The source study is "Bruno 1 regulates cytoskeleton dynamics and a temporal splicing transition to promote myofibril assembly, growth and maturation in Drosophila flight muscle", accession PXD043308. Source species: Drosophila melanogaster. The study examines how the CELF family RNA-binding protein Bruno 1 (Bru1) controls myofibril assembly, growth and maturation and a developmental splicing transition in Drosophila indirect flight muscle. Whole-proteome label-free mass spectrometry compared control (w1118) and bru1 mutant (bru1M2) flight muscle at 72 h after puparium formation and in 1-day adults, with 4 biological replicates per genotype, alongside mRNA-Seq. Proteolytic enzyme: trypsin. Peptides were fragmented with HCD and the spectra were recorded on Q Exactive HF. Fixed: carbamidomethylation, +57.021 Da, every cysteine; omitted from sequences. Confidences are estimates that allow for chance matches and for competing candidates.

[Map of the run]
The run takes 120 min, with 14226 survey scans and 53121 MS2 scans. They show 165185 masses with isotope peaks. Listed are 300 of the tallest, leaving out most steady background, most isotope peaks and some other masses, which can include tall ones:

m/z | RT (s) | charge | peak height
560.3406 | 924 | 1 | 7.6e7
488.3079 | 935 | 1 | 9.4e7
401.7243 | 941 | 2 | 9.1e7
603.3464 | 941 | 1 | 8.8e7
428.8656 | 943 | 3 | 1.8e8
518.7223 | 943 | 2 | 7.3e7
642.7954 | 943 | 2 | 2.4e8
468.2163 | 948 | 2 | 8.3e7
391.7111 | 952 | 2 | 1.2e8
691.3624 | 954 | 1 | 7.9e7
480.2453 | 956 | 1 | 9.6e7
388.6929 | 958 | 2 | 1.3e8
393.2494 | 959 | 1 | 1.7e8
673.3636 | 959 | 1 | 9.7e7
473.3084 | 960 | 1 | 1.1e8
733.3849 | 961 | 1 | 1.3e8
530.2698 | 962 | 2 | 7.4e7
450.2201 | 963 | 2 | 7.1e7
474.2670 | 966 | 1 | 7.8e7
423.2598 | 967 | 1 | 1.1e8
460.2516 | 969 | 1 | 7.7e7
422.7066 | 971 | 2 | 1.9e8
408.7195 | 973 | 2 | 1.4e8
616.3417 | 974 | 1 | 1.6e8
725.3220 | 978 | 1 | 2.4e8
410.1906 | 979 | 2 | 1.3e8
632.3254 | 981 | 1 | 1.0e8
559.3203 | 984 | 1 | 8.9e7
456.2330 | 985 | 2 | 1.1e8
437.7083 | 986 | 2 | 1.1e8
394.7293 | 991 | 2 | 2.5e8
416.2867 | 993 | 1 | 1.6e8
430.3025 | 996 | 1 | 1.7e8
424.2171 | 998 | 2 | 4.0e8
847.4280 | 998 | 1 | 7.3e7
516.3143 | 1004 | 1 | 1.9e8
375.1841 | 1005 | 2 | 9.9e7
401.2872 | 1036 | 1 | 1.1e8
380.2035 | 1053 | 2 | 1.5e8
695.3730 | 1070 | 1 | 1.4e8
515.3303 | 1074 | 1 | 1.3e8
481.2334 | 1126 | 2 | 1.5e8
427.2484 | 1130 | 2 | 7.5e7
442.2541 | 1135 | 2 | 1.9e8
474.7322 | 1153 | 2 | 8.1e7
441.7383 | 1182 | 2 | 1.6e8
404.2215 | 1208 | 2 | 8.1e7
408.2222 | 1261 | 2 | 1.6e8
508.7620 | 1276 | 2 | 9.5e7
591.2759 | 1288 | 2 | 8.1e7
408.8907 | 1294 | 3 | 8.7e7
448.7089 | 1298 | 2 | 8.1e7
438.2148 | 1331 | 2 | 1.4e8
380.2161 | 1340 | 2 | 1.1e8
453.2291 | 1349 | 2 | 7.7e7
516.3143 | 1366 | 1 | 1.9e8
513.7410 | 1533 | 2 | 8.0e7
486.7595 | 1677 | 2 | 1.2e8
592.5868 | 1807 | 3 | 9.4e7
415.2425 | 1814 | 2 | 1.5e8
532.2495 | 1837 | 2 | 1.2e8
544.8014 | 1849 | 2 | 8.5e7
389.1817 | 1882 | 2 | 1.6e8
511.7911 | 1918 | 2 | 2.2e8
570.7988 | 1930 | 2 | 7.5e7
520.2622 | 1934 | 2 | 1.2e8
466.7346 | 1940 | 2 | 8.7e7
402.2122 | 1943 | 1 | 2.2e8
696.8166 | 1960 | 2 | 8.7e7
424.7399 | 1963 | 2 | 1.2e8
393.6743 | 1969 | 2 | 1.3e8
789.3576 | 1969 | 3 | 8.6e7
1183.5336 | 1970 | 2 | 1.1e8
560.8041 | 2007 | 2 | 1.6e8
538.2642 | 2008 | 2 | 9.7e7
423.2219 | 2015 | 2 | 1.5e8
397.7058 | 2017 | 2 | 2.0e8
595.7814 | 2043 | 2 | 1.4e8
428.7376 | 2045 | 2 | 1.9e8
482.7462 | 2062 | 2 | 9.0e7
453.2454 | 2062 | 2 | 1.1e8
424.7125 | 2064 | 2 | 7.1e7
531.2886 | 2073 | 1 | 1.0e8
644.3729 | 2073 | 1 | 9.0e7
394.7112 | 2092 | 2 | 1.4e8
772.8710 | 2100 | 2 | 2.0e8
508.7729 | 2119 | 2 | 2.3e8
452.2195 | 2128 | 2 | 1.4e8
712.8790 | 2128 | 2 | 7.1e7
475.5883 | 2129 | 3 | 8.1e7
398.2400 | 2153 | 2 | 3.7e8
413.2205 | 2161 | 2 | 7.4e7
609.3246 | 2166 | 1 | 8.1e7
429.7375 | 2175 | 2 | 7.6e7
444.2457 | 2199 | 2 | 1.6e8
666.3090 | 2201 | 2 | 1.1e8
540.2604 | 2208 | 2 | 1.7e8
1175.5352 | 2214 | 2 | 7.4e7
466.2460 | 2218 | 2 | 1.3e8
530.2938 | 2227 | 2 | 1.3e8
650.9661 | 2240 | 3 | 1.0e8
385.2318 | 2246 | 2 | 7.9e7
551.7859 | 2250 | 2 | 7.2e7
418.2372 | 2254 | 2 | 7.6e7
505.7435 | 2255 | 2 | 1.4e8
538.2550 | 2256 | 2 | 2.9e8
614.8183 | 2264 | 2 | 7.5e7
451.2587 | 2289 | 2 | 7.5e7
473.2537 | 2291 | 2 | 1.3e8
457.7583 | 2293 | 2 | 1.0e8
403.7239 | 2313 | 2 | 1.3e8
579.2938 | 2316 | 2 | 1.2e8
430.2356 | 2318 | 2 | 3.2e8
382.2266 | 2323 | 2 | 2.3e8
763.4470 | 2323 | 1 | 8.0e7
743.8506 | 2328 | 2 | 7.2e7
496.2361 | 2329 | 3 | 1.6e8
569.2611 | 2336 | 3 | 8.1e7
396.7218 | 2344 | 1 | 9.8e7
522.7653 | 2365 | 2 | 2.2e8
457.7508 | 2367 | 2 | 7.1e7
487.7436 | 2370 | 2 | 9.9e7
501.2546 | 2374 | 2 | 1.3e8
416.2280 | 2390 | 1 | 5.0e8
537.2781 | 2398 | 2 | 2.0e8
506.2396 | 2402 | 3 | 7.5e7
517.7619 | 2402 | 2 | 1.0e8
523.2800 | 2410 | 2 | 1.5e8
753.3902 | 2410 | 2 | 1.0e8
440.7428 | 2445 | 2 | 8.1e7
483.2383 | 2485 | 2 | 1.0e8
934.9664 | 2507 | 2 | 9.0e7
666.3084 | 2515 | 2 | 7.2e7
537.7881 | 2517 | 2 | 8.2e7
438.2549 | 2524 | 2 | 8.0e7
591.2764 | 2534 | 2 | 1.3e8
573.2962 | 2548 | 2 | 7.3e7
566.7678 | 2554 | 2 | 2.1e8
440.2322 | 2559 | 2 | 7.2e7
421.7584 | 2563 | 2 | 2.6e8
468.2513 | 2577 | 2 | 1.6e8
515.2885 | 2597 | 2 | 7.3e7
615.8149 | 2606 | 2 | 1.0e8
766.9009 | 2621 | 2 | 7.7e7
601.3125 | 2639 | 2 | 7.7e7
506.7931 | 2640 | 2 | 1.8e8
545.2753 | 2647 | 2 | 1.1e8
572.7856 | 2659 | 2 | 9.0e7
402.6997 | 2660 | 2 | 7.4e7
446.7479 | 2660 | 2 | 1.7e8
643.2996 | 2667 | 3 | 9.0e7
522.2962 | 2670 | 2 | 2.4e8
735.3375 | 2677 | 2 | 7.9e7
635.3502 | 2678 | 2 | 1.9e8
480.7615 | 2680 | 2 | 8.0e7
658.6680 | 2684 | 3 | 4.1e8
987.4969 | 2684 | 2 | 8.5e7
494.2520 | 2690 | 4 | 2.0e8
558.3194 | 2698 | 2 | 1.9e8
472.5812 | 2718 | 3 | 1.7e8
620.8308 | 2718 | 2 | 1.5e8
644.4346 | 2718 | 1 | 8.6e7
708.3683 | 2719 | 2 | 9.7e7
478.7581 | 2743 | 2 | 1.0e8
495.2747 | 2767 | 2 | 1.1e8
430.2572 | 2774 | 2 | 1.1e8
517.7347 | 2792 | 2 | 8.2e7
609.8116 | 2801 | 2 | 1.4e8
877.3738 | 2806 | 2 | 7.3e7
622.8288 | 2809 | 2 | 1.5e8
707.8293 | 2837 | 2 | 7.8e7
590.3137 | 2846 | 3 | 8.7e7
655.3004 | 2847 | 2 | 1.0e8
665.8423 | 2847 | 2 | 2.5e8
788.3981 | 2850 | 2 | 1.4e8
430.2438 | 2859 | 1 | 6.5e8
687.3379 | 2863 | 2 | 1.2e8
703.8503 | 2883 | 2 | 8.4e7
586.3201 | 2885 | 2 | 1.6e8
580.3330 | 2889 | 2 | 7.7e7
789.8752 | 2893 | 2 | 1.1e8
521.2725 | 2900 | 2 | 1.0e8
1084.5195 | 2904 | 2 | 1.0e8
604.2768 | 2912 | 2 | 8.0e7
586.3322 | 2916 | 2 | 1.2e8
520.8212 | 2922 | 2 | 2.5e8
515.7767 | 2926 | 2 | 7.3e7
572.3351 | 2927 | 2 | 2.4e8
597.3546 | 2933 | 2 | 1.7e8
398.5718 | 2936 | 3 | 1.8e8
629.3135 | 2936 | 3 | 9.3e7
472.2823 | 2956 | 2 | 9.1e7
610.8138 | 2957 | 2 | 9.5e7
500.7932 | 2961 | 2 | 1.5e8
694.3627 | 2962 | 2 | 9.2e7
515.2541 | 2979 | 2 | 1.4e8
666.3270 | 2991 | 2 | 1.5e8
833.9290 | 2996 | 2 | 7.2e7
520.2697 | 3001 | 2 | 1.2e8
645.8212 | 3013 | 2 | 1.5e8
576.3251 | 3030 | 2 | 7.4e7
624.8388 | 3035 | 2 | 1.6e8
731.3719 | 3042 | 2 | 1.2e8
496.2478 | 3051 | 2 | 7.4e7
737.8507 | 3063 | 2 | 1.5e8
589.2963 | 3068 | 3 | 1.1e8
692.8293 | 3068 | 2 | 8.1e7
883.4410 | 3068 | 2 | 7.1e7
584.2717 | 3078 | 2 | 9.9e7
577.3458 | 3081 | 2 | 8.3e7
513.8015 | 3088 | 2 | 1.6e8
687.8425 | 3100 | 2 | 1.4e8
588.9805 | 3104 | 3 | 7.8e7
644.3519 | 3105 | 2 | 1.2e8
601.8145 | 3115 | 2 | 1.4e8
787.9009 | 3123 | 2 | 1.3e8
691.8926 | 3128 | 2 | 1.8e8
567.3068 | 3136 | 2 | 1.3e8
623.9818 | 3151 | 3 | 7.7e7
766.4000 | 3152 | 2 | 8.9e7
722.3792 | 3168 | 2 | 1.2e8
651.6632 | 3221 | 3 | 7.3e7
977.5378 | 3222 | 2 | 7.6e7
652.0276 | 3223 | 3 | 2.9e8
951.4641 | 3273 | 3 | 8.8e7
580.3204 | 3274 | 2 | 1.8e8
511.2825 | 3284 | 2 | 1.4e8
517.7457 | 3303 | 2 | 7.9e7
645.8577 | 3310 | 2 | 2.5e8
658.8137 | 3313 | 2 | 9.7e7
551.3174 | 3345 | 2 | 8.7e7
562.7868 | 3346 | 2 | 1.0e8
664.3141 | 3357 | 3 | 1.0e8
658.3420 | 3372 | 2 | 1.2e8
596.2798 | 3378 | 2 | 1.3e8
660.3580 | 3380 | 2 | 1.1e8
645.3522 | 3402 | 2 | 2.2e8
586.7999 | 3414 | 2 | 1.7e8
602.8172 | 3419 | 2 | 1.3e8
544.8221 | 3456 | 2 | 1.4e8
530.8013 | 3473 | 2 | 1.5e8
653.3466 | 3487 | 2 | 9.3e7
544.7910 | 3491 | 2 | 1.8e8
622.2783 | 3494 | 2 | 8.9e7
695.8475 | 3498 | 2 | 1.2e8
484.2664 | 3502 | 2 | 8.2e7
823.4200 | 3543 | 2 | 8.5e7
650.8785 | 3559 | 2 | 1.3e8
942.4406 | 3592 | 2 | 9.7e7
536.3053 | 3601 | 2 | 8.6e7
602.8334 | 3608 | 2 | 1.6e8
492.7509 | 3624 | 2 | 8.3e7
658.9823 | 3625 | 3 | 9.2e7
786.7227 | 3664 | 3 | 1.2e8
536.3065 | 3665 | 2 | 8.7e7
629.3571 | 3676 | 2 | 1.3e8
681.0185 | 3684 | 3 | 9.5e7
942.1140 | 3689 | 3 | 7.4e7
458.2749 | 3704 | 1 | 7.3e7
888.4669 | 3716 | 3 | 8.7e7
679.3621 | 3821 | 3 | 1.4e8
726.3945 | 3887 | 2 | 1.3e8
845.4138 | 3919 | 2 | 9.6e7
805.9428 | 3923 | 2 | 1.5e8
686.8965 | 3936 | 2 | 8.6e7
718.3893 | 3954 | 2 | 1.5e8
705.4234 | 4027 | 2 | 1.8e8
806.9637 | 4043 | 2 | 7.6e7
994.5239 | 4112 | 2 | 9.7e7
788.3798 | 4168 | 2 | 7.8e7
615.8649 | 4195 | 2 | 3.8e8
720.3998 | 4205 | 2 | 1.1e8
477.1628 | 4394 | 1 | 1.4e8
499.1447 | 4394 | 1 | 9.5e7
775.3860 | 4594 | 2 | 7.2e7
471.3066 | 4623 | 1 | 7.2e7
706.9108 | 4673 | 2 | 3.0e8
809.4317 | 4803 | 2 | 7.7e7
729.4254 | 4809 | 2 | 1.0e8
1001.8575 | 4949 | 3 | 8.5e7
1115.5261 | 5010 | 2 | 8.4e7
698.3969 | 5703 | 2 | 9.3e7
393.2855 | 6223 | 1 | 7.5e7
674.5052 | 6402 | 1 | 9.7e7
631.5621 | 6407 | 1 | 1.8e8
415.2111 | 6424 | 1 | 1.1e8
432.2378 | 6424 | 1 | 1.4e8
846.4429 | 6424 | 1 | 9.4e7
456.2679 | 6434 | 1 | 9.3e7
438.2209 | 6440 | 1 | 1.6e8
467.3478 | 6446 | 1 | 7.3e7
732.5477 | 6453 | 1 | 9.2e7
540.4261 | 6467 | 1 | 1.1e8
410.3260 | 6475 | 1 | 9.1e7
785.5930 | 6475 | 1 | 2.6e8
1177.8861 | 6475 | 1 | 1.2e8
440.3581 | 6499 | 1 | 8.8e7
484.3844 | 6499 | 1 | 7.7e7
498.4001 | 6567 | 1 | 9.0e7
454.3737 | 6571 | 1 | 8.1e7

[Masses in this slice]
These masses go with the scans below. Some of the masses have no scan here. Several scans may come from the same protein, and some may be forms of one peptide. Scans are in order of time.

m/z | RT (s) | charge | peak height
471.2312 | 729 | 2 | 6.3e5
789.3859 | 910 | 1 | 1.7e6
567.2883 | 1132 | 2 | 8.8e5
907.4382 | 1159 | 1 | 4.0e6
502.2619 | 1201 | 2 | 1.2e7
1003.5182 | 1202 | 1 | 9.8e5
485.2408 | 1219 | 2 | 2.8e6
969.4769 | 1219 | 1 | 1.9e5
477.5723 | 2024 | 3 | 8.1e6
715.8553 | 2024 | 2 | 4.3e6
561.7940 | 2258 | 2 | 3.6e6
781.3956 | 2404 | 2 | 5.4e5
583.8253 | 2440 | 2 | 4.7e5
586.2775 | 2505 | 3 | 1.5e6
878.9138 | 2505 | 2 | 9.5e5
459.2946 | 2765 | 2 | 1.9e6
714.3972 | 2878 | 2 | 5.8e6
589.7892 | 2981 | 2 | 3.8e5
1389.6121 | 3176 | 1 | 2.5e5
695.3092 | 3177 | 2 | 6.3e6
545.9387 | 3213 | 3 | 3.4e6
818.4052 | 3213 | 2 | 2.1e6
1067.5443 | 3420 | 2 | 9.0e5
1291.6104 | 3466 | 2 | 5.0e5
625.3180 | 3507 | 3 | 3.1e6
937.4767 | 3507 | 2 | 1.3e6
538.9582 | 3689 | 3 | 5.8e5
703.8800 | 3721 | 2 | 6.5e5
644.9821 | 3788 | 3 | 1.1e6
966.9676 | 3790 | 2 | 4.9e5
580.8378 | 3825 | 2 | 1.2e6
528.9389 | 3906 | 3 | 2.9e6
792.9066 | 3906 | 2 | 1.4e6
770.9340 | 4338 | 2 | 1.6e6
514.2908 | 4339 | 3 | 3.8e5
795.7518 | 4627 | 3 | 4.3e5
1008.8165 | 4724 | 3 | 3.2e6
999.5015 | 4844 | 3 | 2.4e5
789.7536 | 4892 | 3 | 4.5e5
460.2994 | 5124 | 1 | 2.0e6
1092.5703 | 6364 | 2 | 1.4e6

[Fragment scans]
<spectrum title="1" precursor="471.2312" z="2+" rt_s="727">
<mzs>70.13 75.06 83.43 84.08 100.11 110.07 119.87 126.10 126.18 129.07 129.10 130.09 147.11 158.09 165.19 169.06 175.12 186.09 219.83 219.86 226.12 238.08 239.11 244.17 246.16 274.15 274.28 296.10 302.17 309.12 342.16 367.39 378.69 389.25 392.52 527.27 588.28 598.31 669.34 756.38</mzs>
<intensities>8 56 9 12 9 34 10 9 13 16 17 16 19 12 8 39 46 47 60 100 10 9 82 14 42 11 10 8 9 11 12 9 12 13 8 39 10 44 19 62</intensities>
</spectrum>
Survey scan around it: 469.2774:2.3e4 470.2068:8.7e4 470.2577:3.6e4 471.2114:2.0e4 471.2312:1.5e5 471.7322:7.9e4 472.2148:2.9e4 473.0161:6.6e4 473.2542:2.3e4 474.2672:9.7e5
Rank 1: GQSAASQHR
Estimated confidence: strong
Other contenders: none
Matched peaks:
ion	m/z
immonium H	110.07
a2	158.09
b2-NH3	169.06
y1	175.12
b2	186.09
y7^2	378.69
y4	527.27
y5	598.31
y6	669.34
y7	756.38

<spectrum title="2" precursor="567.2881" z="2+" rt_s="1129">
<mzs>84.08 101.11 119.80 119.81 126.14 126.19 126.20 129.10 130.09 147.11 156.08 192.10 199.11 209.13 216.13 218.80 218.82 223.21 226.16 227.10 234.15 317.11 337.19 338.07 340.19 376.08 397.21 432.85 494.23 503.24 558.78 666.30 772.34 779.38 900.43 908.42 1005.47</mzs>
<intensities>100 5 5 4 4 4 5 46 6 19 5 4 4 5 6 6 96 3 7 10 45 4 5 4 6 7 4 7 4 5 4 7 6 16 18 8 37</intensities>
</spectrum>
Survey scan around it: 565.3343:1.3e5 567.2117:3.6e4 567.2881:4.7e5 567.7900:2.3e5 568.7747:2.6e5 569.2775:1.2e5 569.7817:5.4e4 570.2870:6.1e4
Rank 1: KPEISTEDSK
Estimated confidence: very strong
Other contenders: none
Matched peaks:
ion	m/z
immonium K-NH3	84.08
a1	101.11
y1-H2O	129.10
y1-NH3	130.09
y1	147.11
b2-NH3	209.13
y2-H2O	216.13
b2	226.16
y2	234.15
b3-H2O	337.19
int PEI	340.19
b9^2	494.23
y9^2	503.24
precursor-NH3^2	558.78
y6	666.30
y7	779.38
b8	900.43
y8	908.42
y9	1005.47

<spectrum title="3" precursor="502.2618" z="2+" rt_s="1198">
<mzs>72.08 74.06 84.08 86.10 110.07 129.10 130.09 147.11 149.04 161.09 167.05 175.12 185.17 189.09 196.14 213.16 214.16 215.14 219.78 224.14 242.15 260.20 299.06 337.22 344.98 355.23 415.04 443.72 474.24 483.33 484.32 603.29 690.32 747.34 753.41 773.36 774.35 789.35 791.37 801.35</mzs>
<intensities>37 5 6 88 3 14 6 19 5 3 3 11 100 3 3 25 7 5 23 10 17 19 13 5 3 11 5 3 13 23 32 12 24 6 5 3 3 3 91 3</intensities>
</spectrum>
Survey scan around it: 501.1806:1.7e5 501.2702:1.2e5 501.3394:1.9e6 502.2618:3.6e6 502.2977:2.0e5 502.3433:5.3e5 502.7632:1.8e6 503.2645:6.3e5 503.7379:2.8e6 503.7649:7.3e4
Rank 1: VITSENANR
Estimated confidence: very strong
Other contenders: none
Matched peaks:
ion	m/z
immonium V	72.08
immonium T	74.06
immonium L/I	86.10
int TS-CO	161.09
y1	175.12
a2	185.17
int TS	189.09
b2	213.16
int IT	215.14
y8-H2O^2	443.72
y4	474.24
y5	603.29
y6	690.32
y7-H2O	773.36
y7	791.37

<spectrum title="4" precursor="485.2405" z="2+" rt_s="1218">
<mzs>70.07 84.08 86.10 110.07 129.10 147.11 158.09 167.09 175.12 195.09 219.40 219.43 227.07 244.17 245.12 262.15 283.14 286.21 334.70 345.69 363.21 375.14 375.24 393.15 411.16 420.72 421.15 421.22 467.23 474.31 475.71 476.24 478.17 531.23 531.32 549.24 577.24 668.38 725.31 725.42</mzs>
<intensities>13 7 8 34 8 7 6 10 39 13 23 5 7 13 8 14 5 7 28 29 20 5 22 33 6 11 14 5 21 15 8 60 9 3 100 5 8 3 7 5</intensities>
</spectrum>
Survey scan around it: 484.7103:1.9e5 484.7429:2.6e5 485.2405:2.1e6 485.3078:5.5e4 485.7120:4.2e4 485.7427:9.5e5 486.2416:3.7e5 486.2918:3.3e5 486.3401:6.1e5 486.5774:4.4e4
Rank 1: EDGHGVISR
Estimated confidence: very strong
Other contenders: none
Matched peaks:
ion	m/z
immonium L/I	86.10
immonium H	110.07
y1-NH3	158.09
int GH-CO	167.09
y1	175.12
int GH	195.09
b2-H2O	227.07
y2-NH3	245.12
y2	262.15
y6^2	334.70
y7^2	363.21
y3	375.24
y8^2	420.72
b4-H2O	421.15
y4	474.31
precursor-H2O^2	476.24
b5-H2O	478.17
y5	531.32
b6-H2O	577.24
y6	668.38

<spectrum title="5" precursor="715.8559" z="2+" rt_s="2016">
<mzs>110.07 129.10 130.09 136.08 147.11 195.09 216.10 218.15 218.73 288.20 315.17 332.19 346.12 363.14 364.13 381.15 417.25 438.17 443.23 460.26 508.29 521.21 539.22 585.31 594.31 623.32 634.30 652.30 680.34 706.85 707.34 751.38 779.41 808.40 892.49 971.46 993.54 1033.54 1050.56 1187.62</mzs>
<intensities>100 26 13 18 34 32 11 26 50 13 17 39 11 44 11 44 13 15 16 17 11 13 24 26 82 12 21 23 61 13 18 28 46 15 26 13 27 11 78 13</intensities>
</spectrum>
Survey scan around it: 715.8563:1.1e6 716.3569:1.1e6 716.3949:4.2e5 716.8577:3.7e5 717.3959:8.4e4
Rank 1: NEHGTIVGYQNAK
Estimated confidence: very strong
Other contenders: none
Matched peaks:
ion	m/z
immonium H	110.07
y1-H2O	129.10
y1-NH3	130.09
immonium Y	136.08
y1	147.11
int HG	195.09
a2	216.10
y2	218.15
y3-NH3	315.17
y3	332.19
b3-H2O	363.14
b3-NH3	364.13
b3	381.15
b4	438.17
y4-NH3	443.23
y4	460.26
b5-H2O	521.21
b5	539.22
y11-H2O^2	585.31
y11^2	594.31
y5	623.32
b6-H2O	634.30
b6	652.30
y6	680.34
precursor-H2O^2	706.85
precursor-NH3^2	707.34
b7	751.38
y7	779.41
b8	808.40
y8	892.49
b9	971.46
y9	993.54
y10-NH3	1033.54
y10	1050.56
y11	1187.62

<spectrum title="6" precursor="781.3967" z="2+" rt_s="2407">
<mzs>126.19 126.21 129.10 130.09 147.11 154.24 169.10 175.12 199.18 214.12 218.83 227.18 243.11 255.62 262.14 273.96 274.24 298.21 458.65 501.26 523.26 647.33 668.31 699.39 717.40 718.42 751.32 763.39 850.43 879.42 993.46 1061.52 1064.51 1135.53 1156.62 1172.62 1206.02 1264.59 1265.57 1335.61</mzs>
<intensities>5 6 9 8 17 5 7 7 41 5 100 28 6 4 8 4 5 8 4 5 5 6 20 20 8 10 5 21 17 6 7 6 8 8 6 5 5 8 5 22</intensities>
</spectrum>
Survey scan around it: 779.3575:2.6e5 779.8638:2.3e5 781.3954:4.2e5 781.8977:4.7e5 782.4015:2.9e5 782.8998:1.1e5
Rank 1: unassigned

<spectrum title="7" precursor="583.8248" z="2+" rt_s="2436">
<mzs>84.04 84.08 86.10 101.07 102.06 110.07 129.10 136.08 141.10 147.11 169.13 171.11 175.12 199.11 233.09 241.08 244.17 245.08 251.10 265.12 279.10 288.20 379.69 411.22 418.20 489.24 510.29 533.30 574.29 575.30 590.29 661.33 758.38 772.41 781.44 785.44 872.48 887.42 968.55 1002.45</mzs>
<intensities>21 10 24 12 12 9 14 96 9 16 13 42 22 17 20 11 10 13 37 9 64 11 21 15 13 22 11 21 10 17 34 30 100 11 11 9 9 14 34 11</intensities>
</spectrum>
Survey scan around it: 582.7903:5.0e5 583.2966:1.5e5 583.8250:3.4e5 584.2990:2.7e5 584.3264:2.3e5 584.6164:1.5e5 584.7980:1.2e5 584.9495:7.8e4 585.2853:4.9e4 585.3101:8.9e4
Rank 1: TPPVIAENTPK
Estimated confidence: very strong
Other contenders: none
Matched peaks:
ion	m/z
immonium E-H2O	84.04
immonium K-NH3	84.08
immonium L/I	86.10
immonium E	102.06
y1-H2O	129.10
y1	147.11
a2	171.11
b2	199.11
y2	244.17
int PVIAE	510.29
y10^2	533.30
y7	772.41
y9	968.55

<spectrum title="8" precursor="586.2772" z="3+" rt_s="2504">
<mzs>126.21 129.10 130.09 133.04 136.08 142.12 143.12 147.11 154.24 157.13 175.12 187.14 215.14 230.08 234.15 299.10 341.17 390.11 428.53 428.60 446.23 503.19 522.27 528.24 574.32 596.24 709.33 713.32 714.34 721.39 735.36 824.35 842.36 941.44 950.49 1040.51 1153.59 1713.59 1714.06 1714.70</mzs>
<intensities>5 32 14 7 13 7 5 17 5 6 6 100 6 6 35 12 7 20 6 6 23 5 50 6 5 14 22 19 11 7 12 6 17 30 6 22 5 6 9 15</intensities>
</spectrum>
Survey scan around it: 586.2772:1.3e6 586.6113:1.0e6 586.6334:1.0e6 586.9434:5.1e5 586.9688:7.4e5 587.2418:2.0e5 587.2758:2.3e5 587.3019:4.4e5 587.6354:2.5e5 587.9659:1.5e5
Rank 1: TIDNCIVVEGQHDEK
Estimated confidence: very strong
Other contenders: none
Matched peaks:
ion	m/z
y1-H2O	129.10
y1-NH3	130.09
immonium C(cam)	133.04
y1	147.11
a2	187.14
b2	215.14
int DN	230.08
int DNC	390.11
int IDNC	503.19
y4	528.24
y6	713.32
y12^2	714.34
y7-H2O	824.35
y7	842.36
y8	941.44
y9	1040.51
y10	1153.59
Likely also present: GDTHNALVTQFKPDSK, charge 3, m/z 586.63; its peaks: y2 234.15, y4 446.23, y5 574.32, b6 596.24, b7 709.33, y6 721.39

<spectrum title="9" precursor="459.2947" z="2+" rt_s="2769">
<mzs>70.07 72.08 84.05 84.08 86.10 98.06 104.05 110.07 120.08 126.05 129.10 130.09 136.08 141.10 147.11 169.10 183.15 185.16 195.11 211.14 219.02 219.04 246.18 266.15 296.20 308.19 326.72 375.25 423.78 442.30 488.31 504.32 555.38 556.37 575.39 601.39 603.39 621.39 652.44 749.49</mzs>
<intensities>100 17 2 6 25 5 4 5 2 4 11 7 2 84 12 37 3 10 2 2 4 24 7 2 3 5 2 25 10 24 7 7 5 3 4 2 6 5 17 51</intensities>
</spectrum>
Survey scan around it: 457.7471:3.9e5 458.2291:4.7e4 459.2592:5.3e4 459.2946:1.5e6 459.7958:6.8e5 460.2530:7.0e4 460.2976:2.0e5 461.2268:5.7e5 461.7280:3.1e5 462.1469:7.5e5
Rank 1: APPPLPVVK
Estimated confidence: very strong
Other contenders: none
Matched peaks:
ion	m/z
immonium P	70.07
immonium V	72.08
immonium K-NH3	84.08
immonium L/I	86.10
y1-H2O	129.10
y1-NH3	130.09
a2	141.10
y1	147.11
b2	169.10
int PL-CO	183.15
int PP	195.11
int PL	211.14
y2	246.18
b3	266.15
int PVV	296.20
int PPL	308.19
y6^2	326.72
y7^2	375.25
y8^2	423.78
y4	442.30
int PPLPV	504.32
y5	555.38
int PPLPVV	603.39
y6	652.44
y7	749.49

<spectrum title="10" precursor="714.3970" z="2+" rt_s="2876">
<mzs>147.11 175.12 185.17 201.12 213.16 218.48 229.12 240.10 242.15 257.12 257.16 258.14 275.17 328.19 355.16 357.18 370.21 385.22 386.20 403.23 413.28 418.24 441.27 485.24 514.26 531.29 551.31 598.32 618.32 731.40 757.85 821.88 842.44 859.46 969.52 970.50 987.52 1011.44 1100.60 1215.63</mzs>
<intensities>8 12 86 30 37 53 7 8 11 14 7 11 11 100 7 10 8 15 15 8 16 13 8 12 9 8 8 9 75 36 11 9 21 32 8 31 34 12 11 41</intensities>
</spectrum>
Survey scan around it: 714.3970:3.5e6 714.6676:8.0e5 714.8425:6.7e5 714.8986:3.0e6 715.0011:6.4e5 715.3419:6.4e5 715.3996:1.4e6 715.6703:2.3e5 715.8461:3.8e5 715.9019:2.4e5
Rank 1: IVDIQQISQQQK
Estimated confidence: very strong
Other contenders: none
Matched peaks:
ion	m/z
y1	147.11
a2	185.17
int IS	201.12
b2	213.16
int DI	229.12
int IQ	242.15
int QQ	257.12
y2-H2O	257.16
y2-NH3	258.14
y2	275.17
b3	328.19
int DIQ	357.18
int IQQ	370.21
y3-H2O	385.22
y3-NH3	386.20
y3	403.23
a4	413.28
b4	441.27
y4-NH3	514.26
y4	531.29
y5	618.32
y6	731.40
y7-NH3	842.44
y7	859.46
y8-H2O	969.52
y8-NH3	970.50
y8	987.52
y9	1100.60
y10	1215.63

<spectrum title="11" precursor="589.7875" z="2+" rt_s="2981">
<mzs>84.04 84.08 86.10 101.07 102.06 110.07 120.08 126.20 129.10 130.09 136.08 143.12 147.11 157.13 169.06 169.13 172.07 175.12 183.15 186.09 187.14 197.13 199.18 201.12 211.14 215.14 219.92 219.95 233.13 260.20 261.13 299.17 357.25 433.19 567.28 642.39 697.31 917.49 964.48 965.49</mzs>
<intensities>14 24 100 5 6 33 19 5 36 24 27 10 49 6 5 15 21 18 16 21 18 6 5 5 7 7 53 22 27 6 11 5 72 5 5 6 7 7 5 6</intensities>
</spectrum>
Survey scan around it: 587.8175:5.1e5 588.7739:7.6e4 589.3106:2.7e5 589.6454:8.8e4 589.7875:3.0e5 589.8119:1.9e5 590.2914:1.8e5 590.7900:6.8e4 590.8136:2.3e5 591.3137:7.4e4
Rank 1: GNAM(ox)M(ox)WVPIK
Estimated confidence: very strong
Other contenders: none
Matched peaks:
ion	m/z
immonium K-NH3	84.08
immonium L/I	86.10
y1-H2O	129.10
y1-NH3	130.09
y1	147.11
b2	172.07
y2	260.20
y3	357.25
int M(ox)WV	433.19
y5	642.39

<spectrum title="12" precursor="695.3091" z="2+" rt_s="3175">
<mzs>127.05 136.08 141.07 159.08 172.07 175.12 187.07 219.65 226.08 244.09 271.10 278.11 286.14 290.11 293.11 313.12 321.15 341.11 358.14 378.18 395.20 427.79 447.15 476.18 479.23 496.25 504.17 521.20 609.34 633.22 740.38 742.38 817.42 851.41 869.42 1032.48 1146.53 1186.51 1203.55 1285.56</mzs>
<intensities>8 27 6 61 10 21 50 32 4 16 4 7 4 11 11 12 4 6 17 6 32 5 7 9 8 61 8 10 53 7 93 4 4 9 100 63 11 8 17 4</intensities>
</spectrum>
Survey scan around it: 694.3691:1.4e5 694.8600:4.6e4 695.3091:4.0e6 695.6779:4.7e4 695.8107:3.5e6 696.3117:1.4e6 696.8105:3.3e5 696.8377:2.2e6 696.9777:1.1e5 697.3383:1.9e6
Rank 1: DAGNYEMITGYR
Estimated confidence: very strong
Other contenders: none
Matched peaks:
ion	m/z
immonium Y	136.08
a2	159.08
int GN	172.07
y1	175.12
b2	187.07
b3-H2O	226.08
b3	244.09
int NY	278.11
int YE	293.11
y2-NH3	321.15
b4-NH3	341.11
b4	358.14
y3-NH3	378.18
y3	395.20
y4-NH3	479.23
y4	496.25
b5-NH3	504.17
b5	521.20
y5	609.34
b6-NH3	633.22
y6	740.38
y7-H2O	851.41
y7	869.42
y8	1032.48
y9	1146.53
y10-NH3	1186.51
y10	1203.55

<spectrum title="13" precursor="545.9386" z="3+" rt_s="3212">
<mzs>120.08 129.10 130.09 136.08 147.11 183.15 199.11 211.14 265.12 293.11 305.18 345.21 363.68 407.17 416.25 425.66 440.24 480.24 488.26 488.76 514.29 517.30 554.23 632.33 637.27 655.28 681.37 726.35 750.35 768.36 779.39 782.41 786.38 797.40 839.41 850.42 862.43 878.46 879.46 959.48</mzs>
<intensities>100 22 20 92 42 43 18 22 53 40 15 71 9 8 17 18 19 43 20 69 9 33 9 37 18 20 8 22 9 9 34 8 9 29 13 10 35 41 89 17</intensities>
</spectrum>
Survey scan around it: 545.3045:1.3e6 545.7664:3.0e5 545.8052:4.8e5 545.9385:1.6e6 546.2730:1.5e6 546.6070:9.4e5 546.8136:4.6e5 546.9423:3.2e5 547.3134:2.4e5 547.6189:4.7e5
Rank 1: EGTHFTIAFDTAPTK
Estimated confidence: very strong
Other contenders: none
Matched peaks:
ion	m/z
immonium F	120.08
y1-H2O	129.10
y1-NH3	130.09
y1	147.11
y3	345.21
b4-H2O	407.17
y4	416.25
y5	517.30
b5-H2O	554.23
y6	632.33
b6-H2O	655.28
b7-H2O	768.36
y7	779.39
b7	786.38
b8-H2O	839.41
y8	850.42

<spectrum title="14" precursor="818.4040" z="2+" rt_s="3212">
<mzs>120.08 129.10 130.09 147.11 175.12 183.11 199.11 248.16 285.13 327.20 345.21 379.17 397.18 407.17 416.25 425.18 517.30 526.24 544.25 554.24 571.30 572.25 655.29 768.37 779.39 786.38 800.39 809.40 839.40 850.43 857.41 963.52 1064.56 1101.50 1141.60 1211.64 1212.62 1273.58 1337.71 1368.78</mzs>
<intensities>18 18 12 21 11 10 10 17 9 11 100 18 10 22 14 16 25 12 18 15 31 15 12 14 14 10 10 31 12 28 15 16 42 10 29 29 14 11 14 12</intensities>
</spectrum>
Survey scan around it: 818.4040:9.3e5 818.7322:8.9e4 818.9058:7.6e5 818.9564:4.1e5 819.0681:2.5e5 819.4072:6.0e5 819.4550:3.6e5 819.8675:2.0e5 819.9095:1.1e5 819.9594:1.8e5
The same neutral mass as scan 13, at another charge and at about the same time. Recurring here: scan 13's b7, y1, y3, y4, y5, y7 and y8.
Rank 1: EGTHFTIAFDTAPTK
Estimated confidence: very strong
Other contenders: none
Matched peaks:
ion	m/z
immonium F	120.08
y1-H2O	129.10
y1-NH3	130.09
y1	147.11
int PT	199.11
y2	248.16
int HF	285.13
y3-H2O	327.20
y3	345.21
a4	397.18
b4-H2O	407.17
y4	416.25
b4	425.18
y5	517.30
a5	544.25
b5-H2O	554.24
b5	572.25
b6-H2O	655.29
b7-H2O	768.37
y7	779.39
b7	786.38
precursor-H2O^2	809.40
b8-H2O	839.40
y8	850.43
b8	857.41
y9	963.52
y10	1064.56
b10-H2O	1101.50
y11	1211.64
b12-H2O	1273.58

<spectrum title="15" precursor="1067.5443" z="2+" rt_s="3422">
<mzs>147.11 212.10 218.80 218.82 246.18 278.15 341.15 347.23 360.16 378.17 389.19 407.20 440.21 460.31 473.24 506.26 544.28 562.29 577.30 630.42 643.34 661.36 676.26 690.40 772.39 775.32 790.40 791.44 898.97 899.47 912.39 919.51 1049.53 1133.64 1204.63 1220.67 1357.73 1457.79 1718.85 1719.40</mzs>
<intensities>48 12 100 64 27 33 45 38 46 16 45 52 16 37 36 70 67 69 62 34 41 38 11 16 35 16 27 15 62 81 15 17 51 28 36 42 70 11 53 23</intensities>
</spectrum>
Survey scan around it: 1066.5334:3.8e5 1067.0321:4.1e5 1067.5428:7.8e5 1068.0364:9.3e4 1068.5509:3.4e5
Rank 1: GYDPNEVHSTLSSDGILTVK via the M+2 peak
Estimated confidence: strong
Other contenders: none
Matched peaks:
ion	m/z
y1	147.11
y2	246.18
int PNE	341.15
y3	347.23
int PNEV	440.21
y4	460.31
y6	630.42
b6	676.26
b7	775.32
y17^2	898.97
y17^2 13C	899.47
b8	912.39
y9	919.51
y11	1133.64
y12	1220.67
y13	1357.73

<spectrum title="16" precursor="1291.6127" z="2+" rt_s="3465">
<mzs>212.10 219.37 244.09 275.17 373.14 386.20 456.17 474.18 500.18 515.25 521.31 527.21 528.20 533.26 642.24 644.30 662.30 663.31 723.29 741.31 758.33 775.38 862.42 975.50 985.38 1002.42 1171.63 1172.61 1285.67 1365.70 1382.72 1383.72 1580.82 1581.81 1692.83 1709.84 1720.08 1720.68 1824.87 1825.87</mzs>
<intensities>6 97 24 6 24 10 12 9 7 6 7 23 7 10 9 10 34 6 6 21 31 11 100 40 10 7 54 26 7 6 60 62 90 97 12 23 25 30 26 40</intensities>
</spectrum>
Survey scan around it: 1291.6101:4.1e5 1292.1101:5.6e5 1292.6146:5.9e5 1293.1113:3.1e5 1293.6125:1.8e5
Rank 1: NEETANVDEPTPNPVISIEEEQK
Estimated confidence: very strong
Other contenders: none
Matched peaks:
ion	m/z
int PN	212.10
b2	244.09
y2	275.17
b3	373.14
y3-H2O	386.20
b4-H2O	456.17
b4	474.18
y4-H2O	515.25
int PNPVI	521.31
b5-H2O	527.21
y4	533.26
b6-NH3	642.24
y5-H2O	644.30
y5	662.30
b7-NH3	741.31
b7	758.33
y6	775.38
y7	862.42
y8	975.50
b9-NH3	985.38
b9	1002.42
y10	1171.63
y11	1285.67
y12-NH3	1365.70
y12	1382.72
y12 13C	1383.72
y14	1580.82
y15-NH3	1692.83
y15	1709.84
y16	1824.87
y16 13C	1825.87

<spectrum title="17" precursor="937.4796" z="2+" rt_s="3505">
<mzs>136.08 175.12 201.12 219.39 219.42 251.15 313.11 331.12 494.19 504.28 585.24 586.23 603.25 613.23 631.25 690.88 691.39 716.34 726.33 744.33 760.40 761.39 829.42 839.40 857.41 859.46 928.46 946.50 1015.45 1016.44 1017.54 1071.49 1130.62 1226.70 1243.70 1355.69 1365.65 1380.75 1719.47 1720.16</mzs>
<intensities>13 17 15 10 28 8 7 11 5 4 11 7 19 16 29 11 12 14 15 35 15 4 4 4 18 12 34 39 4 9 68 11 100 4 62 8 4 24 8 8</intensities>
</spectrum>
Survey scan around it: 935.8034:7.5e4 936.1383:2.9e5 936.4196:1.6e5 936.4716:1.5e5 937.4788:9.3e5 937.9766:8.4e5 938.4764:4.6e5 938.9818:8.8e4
Rank 1: ESNYHLLASVQQSIER
Estimated confidence: strong
Other contenders: none
Matched peaks:
ion	m/z
immonium Y	136.08
y1	175.12
int SI	201.12
int HL	251.15
b3-H2O	313.11
b3	331.12
b4	494.19
y4	504.28
a5	603.25
b5-H2O	613.23
b5	631.25
y12^2	690.88
y12^2 13C	691.39
a6	716.34
b6-H2O	726.33
b6	744.33
y6	760.40
a7	829.42
b7-H2O	839.40
b7	857.41
y7	859.46
b8	928.46
y8	946.50
y9	1017.54
y10	1130.62
y11	1243.70
y12	1380.75

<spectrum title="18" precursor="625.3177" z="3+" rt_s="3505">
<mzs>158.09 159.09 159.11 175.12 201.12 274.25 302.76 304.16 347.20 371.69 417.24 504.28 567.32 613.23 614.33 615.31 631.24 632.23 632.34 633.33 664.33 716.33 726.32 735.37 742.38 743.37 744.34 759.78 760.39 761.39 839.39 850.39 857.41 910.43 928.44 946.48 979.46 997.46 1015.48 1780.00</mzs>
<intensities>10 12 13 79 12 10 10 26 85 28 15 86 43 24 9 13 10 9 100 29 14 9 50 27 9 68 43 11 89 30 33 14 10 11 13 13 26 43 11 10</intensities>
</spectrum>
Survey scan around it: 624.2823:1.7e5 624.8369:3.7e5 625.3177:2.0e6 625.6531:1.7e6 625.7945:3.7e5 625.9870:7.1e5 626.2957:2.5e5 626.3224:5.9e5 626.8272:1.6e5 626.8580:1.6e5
The same neutral mass as scan 17, in a different charge state and at about the same time. The peaks in common include scan 17's b5, b6, b7, y1, y4 and y6.
Rank 1: ESNYHLLASVQQSIER
Estimated confidence: very strong
Other contenders: none
Matched peaks:
ion	m/z
y1-NH3	158.09
y1	175.12
int SI	201.12
y2	304.16
y6-H2O^2	371.69
y3	417.24
y4	504.28
b5-H2O	613.23
y5-H2O	614.33
y5-NH3	615.31
b5	631.24
y5	632.34
a6	716.33
b6-H2O	726.32
y6-H2O	742.38
y6-NH3	743.37
b6	744.34
y6	760.39
b7-H2O	839.39
b7	857.41
b8-H2O	910.43
b8	928.44
b9-H2O	997.46
b9	1015.48

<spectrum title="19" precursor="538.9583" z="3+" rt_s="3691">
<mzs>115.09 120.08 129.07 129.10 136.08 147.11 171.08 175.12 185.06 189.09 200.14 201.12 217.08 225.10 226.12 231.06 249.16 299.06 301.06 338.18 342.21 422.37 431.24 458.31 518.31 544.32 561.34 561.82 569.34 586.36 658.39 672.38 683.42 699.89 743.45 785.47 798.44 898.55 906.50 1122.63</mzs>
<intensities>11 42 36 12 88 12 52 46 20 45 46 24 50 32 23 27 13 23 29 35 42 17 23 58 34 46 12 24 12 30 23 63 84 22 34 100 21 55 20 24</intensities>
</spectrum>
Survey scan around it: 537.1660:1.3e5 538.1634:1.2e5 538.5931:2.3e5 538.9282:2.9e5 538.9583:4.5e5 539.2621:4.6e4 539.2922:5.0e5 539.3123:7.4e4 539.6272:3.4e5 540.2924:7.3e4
Rank 1: TDYLSHLIQLQQR
Estimated confidence: very strong
Other contenders: none
Matched peaks:
ion	m/z
immonium Y	136.08
y1	175.12
a2	189.09
int LS	201.12
b2	217.08
int SH	225.10
int LSH	338.18
y3	431.24
y8^2	518.31
y4	544.32
y9^2	561.82
y5	672.38
y11^2	699.89
y6	785.47
y7	898.55
y9	1122.63

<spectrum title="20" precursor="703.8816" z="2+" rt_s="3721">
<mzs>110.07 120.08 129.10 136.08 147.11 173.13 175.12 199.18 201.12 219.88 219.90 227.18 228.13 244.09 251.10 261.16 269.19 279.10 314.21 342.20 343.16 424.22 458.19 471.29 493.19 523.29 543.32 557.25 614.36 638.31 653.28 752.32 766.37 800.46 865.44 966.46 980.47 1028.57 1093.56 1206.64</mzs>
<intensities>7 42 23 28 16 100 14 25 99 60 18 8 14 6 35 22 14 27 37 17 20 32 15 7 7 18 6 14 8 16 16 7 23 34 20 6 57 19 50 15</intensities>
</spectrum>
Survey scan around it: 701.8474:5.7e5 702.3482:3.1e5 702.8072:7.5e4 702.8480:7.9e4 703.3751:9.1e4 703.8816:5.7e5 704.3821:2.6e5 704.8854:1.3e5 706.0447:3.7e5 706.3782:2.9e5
Rank 1: SLILDVQDVYNK
Estimated confidence: very strong
Other contenders: none
Matched peaks:
ion	m/z
y1-H2O	129.10
immonium Y	136.08
y1	147.11
a2	173.13
int LI-CO	199.18
b2	201.12
int LI	227.18
int VQ	228.13
int QD	244.09
y2	261.16
b3	314.21
int ILD	342.20
int DVQ	343.16
y3	424.22
int DVQD	458.19
y4	523.29
y5	638.31
y6	766.37
y7	865.44
y8	980.47
y9	1093.56
y10	1206.64

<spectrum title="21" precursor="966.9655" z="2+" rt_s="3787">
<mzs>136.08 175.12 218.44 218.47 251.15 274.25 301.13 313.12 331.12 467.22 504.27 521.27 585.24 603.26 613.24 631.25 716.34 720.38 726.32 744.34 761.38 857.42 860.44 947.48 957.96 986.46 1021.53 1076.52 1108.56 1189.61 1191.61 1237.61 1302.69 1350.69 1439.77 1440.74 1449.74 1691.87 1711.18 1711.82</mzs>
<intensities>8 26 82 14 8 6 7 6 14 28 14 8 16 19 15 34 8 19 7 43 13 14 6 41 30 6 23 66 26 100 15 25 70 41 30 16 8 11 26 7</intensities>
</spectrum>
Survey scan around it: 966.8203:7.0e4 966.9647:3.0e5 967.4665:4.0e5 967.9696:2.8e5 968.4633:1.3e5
Rank 1: ESNYHLLESVQESLER
Estimated confidence: very strong
Other contenders: none
Matched peaks:
ion	m/z
immonium Y	136.08
y1	175.12
int HL	251.15
int YH	301.13
b3-H2O	313.12
b3	331.12
y4	504.27
a5	603.26
b5-H2O	613.24
b5	631.25
a6	716.34
y12^2	720.38
b6-H2O	726.32
b6	744.34
y6	761.38
b7	857.42
y7	860.44
y8	947.48
precursor-H2O^2	957.96
b8	986.46
y9	1076.52
y10	1189.61
y11	1302.69
Likely also present: QIGNAVLESPLTTYAAER, charge 2, m/z 967.00; its peaks: y9 1021.53, y10 1108.56, y11 1237.61, y12 1350.69

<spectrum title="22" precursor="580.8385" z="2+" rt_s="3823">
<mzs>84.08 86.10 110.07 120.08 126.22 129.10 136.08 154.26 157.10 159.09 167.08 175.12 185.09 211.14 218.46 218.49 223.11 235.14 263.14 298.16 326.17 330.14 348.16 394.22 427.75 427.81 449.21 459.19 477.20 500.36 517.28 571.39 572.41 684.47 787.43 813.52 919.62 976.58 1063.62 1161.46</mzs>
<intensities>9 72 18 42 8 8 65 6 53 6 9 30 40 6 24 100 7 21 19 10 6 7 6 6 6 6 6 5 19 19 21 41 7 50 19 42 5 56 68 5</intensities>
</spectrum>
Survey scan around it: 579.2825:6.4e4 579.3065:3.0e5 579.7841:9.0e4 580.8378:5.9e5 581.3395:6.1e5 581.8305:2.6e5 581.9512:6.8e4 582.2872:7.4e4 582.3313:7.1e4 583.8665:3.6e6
Rank 1: PSYELALVLR
Estimated confidence: very strong
Other contenders: none
Matched peaks:
ion	m/z
immonium L/I	86.10
immonium Y	136.08
a2	157.10
b2-H2O	167.08
y1	175.12
b2	185.09
b3-H2O	330.14
b3	348.16
a4	449.21
b4-H2O	459.19
b4	477.20
y4	500.36
y5	571.39
y6	684.47
y7	813.52
y8	976.58
y9	1063.62

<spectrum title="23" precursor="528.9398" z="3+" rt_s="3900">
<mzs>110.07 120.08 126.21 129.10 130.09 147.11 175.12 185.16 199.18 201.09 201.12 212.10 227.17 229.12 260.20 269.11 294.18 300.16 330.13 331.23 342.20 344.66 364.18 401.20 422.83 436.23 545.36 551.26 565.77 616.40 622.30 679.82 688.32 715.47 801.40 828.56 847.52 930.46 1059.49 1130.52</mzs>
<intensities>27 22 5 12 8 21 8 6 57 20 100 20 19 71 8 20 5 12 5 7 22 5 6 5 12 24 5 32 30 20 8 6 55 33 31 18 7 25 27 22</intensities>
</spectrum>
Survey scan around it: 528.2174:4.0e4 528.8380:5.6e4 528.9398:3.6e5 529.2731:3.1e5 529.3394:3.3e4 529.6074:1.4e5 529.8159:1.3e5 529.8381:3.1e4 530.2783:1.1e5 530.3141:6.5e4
Rank 1: ILDLAEELHDFNR
Estimated confidence: very strong
Other contenders: none
Matched peaks:
ion	m/z
immonium H	110.07
immonium F	120.08
y1	175.12
a2	199.18
int AE	201.09
int LD-CO	201.12
b2	227.17
int LD	229.12
int DLA	300.16
int AEE	330.13
b3	342.20
y5^2	344.66
y6^2	401.20
y3	436.23
y4	551.26
y9^2	565.77
y10^2	622.30
y11^2	679.82
y5	688.32
y6	801.40
y7	930.46
y8	1059.49
y9	1130.52

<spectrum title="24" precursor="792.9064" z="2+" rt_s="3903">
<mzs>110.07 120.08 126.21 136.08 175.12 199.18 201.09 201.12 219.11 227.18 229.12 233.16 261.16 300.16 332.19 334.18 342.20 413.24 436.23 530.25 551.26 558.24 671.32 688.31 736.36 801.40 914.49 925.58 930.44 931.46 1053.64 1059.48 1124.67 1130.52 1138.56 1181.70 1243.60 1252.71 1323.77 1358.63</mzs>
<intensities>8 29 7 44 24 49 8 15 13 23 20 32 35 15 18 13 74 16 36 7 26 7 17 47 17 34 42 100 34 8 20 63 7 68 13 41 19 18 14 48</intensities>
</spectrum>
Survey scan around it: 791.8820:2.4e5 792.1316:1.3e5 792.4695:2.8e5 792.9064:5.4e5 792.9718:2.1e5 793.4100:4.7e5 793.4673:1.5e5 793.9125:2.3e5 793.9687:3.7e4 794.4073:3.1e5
The same neutral mass as scan 23, at another charge and at about the same time. Shared peaks include scan 23's y1, y3, y4, y5, y6, y7, y8 and y9.
Rank 1: ILDLAEELHDFNR
Estimated confidence: very strong
Other contenders: none
Matched peaks:
ion	m/z
immonium H	110.07
immonium F	120.08
y1	175.12
a2	199.18
int AE	201.09
int LD-CO	201.12
b2	227.18
int LD	229.12
int DLA	300.16
b3	342.20
int LDLA	413.24
y3	436.23
y8^2	530.25
y4	551.26
y5	688.31
y12^2	736.36
y6	801.40
y7	930.44
y8	1059.48
y9	1130.52
y10	1243.60
y11	1358.63

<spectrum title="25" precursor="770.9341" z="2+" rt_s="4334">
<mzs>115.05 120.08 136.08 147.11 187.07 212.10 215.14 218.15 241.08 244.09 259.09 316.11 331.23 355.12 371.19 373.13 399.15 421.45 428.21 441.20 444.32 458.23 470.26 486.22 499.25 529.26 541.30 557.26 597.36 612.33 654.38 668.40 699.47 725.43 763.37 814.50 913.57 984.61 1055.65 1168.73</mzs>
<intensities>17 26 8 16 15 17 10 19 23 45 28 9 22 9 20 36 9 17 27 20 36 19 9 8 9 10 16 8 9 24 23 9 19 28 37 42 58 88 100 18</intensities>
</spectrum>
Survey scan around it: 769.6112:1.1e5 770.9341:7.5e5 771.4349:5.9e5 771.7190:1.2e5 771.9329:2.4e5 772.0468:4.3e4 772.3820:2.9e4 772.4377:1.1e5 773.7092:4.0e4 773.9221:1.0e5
Rank 1: GGEELAAVDAAILLAK
Estimated confidence: very strong
Other contenders: none
Matched peaks:
ion	m/z
b2	115.05
y1	147.11
int GE	187.07
y2	218.15
int EE-H2O	241.08
b3	244.09
int EE	259.09
int GEE	316.11
y3	331.23
b4-H2O	355.12
int DAAI	371.19
b4	373.13
y4	444.32
a5	458.23
b5	486.22
b6	557.26
y7	699.47
y8	814.50
y9	913.57
y10	984.61
y11	1055.65
y12	1168.73

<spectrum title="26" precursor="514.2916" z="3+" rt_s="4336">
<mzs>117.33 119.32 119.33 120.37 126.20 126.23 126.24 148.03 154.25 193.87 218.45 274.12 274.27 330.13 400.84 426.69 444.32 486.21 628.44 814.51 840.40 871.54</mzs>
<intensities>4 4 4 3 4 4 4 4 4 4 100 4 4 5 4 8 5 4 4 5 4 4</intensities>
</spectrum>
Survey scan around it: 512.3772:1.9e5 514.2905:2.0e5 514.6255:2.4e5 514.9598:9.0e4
The same neutral mass as scan 25, in a different charge state and at about the same time. Recurring here: scan 25's b5, y4 and y8.
Rank 1: GGEELAAVDAAILLAK
Estimated confidence: strong
Other contenders: none
Matched peaks:
ion	m/z
y4	444.32
b5	486.21
y6	628.44
y8	814.51

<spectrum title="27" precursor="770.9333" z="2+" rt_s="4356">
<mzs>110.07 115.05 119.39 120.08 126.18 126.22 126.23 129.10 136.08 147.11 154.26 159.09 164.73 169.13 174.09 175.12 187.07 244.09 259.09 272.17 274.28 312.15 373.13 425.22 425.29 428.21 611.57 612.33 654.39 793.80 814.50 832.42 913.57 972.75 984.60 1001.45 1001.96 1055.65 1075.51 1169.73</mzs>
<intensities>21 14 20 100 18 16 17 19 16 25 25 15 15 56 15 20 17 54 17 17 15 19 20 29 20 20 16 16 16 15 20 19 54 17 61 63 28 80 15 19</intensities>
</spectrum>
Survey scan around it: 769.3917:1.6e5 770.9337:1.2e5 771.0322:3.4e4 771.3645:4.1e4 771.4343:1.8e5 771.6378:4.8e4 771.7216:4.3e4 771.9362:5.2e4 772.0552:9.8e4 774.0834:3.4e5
The same precursor as scan 25 and at about the same time. Recurring here: that scan's b2, b3, b4, y1, y8, y9, y10 and y11.
Rank 1: GGEELAAVDAAILLAK
Estimated confidence: very strong
Other contenders: none
Matched peaks:
ion	m/z
b2	115.05
y1-H2O	129.10
y1	147.11
b3	244.09
b4	373.13
y8	814.50
y9	913.57
y10	984.60
y11	1055.65

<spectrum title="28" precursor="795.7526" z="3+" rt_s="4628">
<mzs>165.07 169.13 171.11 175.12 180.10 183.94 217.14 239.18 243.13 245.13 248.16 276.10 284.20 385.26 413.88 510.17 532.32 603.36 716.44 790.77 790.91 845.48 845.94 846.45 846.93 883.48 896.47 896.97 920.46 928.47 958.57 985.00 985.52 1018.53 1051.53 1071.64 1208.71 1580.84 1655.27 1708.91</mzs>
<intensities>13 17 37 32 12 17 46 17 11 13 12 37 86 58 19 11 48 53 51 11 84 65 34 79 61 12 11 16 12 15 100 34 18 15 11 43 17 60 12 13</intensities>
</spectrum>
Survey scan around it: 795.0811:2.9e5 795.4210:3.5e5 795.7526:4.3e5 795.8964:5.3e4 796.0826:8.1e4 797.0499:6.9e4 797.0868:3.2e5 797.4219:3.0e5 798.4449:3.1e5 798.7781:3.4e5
Rank 1: GILMLM(ox)QPCDHIIEIAFPLR via the M+2 peak
Estimated confidence: strong
Other contenders: none
Matched peaks:
ion	m/z
b2	171.11
y1	175.12
int LM-CO	217.14
int IE	243.13
int LM	245.13
int M(ox)Q	276.10
b3	284.20
y3	385.26
int PCDH	510.17
y4	532.32
y5	603.36
y6	716.44
y13^2	790.91
y7	845.48
y14-H2O^2	845.94
y14-H2O^2 13C	846.45
y15^2	928.47
y8	958.57
y16^2	985.00
y9	1071.64
y10	1208.71
y13	1580.84
y14	1708.91

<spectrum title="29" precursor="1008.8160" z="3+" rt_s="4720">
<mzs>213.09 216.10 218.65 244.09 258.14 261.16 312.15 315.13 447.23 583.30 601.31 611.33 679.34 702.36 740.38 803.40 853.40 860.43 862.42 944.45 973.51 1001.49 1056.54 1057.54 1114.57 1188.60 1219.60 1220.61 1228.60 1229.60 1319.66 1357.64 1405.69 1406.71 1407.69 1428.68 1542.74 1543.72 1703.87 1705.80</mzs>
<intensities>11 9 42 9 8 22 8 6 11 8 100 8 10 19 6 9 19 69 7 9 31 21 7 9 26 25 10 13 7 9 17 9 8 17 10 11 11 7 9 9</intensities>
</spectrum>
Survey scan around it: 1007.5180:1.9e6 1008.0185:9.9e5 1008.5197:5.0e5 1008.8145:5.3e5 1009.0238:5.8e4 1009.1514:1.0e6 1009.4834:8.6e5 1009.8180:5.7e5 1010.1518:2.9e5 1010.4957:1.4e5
Rank 1: GVFHGLENFINEANYMSQIGTTPGWGGK
Estimated confidence: very strong
Other contenders: none
Matched peaks:
ion	m/z
int SQ	216.10
int EN	244.09
y3	261.16
int NEA	315.13
y4	447.23
y6	601.31
b6	611.33
b12^2	679.34
y7	702.36
b7	740.38
y8	803.40
b15^2	853.40
y9	860.43
y10	973.51
b9	1001.49
b10	1114.57
y12	1188.60
b11	1228.60
b11 13C	1229.60
y13	1319.66
b12	1357.64
b13	1428.68
b14	1542.74
b15	1705.80

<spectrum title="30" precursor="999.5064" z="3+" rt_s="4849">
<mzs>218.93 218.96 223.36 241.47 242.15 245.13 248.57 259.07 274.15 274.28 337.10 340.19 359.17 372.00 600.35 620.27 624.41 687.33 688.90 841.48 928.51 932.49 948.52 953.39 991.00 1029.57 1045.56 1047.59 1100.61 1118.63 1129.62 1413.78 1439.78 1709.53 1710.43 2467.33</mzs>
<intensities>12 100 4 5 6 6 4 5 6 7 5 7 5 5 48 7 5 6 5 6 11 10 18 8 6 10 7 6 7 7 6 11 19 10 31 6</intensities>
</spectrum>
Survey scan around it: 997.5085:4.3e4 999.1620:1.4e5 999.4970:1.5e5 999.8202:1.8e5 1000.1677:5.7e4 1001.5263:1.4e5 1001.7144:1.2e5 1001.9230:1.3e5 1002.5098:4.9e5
Rank 1: SLAMDIDDSAGFGLYPLEATSQLPQLSR via the M+1 peak
Estimated confidence: weak
Other contenders: none
Matched peaks:
ion	m/z
y5	600.35
y7	841.48
y8	928.51
y9	1029.57
y10	1100.61
y13	1439.78

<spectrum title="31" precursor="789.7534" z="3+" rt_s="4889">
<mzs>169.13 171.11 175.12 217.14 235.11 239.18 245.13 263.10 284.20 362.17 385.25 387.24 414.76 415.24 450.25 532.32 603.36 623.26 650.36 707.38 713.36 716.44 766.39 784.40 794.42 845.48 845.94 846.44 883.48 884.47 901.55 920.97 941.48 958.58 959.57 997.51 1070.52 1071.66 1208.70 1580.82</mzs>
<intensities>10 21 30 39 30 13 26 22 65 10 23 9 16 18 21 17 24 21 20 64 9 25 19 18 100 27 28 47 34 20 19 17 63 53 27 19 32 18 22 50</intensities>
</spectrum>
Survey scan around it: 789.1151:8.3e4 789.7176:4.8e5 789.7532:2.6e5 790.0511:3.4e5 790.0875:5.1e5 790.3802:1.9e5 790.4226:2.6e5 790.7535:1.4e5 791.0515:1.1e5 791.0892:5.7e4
Rank 1: GILMLMQPCDHIIEIAFPLR
Estimated confidence: very strong
Other contenders: none
Matched peaks:
ion	m/z
b2	171.11
y1	175.12
int LM-CO	217.14
int LM	245.13
b3	284.20
y3	385.25
a4	387.24
b4	415.24
y4	532.32
y5	603.36
int PCDHI	623.26
y6	716.44
y7	845.48
y14-H2O^2	845.94
y14-NH3^2	846.44
b8	884.47
y8	958.58
y9	1071.66
y10	1208.70
y13	1580.82
Likely also present: DFVLHTAVNDGQEFSGSIFQR, charge 3, m/z 789.72; its peaks: b2 263.10, b3 362.17, y3 450.25, y5 650.36, y6 707.38, b6 713.36, b7 784.40, y7 794.42, y8 941.48, b9 997.51, y9 1070.52

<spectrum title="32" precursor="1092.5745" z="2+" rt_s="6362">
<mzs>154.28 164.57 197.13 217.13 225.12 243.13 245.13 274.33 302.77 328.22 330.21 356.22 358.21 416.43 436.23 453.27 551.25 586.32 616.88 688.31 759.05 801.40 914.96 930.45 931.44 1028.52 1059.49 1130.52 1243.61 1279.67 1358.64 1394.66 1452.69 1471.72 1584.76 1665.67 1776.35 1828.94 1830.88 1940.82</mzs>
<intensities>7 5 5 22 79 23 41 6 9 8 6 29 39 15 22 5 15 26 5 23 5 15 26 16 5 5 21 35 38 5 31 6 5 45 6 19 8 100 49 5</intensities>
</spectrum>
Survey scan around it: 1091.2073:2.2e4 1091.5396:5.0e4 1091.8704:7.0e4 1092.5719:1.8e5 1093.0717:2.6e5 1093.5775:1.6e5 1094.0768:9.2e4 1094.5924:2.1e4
Against scan 24, this peptide measures about 599.34 Da heavier. The peaks in common include that scan's y4, y5, y6, y7, y8, y9, y10 and y11.
Rank 1: (ac)-SLIPFILDLAEELHDFNR
Estimated confidence: very strong
Other contenders: none
Matched peaks:
ion	m/z
int PF-CO	217.13
b2-H2O	225.12
b2	243.13
int PF	245.13
a3	328.22
b3	356.22
int IPF	358.21
y3	436.23
b4	453.27
y4	551.25
int PFILD	586.32
y5	688.31
y6	801.40
y15^2	914.96
y7	930.45
y8	1059.49
y9	1130.52
y10	1243.61
y11	1358.64
y12	1471.72
y15	1828.94

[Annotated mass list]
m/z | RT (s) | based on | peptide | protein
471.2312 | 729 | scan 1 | GQSAASQHR | Hsp67Ba
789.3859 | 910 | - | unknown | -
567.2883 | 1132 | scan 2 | KPEISTEDSK | Hsp67Ba
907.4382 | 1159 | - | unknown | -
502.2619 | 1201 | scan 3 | VITSENANR | Gdh
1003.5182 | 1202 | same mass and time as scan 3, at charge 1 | VITSENANR | Gdh
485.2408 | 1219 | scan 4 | EDGHGVISR | Hsp67Ba
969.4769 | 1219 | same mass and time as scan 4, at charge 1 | EDGHGVISR | Hsp67Ba
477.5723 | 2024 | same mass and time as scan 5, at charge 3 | NEHGTIVGYQNAK | Gdh
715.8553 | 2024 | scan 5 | NEHGTIVGYQNAK | Gdh
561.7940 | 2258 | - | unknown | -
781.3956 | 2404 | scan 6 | unknown | -
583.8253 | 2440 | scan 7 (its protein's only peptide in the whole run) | TPPVIAENTPK | Ama (rests on one peptide)
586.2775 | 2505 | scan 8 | TIDNCIVVEGQHDEK | Hsp67Ba
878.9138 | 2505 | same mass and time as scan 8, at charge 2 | TIDNCIVVEGQHDEK | Hsp67Ba
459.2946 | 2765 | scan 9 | APPPLPVVK | Hsp67Ba
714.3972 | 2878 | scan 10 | IVDIQQISQQQK | Hsp67Ba
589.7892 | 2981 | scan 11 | GNAM(ox)M(ox)WVPIK | Hsp67Ba
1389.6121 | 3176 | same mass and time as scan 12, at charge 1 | DAGNYEMITGYR | Gdh
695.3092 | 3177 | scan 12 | DAGNYEMITGYR | Gdh
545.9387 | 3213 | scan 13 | EGTHFTIAFDTAPTK | mRpS6
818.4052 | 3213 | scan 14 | EGTHFTIAFDTAPTK | mRpS6
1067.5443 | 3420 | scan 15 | GYDPNEVHSTLSSDGILTVK via the M+2 peak | Hsp67Ba
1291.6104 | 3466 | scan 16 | NEETANVDEPTPNPVISIEEEQK | Hsp67Ba
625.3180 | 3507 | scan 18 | ESNYHLLASVQQSIER | Gdh
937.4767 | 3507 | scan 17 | ESNYHLLASVQQSIER | Gdh
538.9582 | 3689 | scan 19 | TDYLSHLIQLQQR | Cyp309a1
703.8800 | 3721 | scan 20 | SLILDVQDVYNK | Cyp309a1
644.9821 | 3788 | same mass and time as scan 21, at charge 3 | ESNYHLLESVQESLER | a variant or close relative of Gdh
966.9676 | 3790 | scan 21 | ESNYHLLESVQESLER | a variant or close relative of Gdh
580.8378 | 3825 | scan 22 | PSYELALVLR | mRpS6
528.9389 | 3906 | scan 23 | ILDLAEELHDFNR | Hsp67Ba
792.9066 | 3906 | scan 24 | ILDLAEELHDFNR | Hsp67Ba
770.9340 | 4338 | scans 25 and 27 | GGEELAAVDAAILLAK | Hsp67Ba
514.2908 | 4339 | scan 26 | GGEELAAVDAAILLAK | Hsp67Ba
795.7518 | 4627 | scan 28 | GILMLM(ox)QPCDHIIEIAFPLR via the M+2 peak | Gdh
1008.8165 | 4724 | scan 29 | GVFHGLENFINEANYMSQIGTTPGWGGK | Gdh
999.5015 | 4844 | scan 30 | SLAMDIDDSAGFGLYPLEATSQLPQLSR via the M+1 peak (uncertain) | Hsp67Ba, if the peptide is right
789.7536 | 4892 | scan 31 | GILMLMQPCDHIIEIAFPLR | Gdh
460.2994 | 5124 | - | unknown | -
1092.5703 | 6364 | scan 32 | (ac)-SLIPFILDLAEELHDFNR | Hsp67Ba

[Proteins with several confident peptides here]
- Scans 1, 2, 4, 8, 9, 10, 11, 15, 16, 23, 24, 25, 26, 27 and 32: 12 peptides of Heat shock protein 67B1 (Hsp67Ba, P05812). These scans cover residues 2-19, 52-70, 145-168, 179-207, 216-227, 332-354, 387-396 and 413-428 of its 445 residues. Scan 30 may belong here too.
- Scans 3, 5, 12, 17, 18, 21, 28, 29 and 31: 7 peptides of Glutamate dehydrogenase, mitochondrial (Gdh, P54385) or of its close relatives.
- Scans 13, 14 and 22: 2 peptides of Small ribosomal subunit protein bS6m (mRpS6, Q9VZD5). These scans cover residues 2-11 and 60-74 of its 147 residues.
- Scans 19 and 20: 2 peptides of Probable cytochrome P450 309a1 (Cyp309a1, Q9VQD2). These scans cover residues 57-68 and 280-292 of its 506 residues.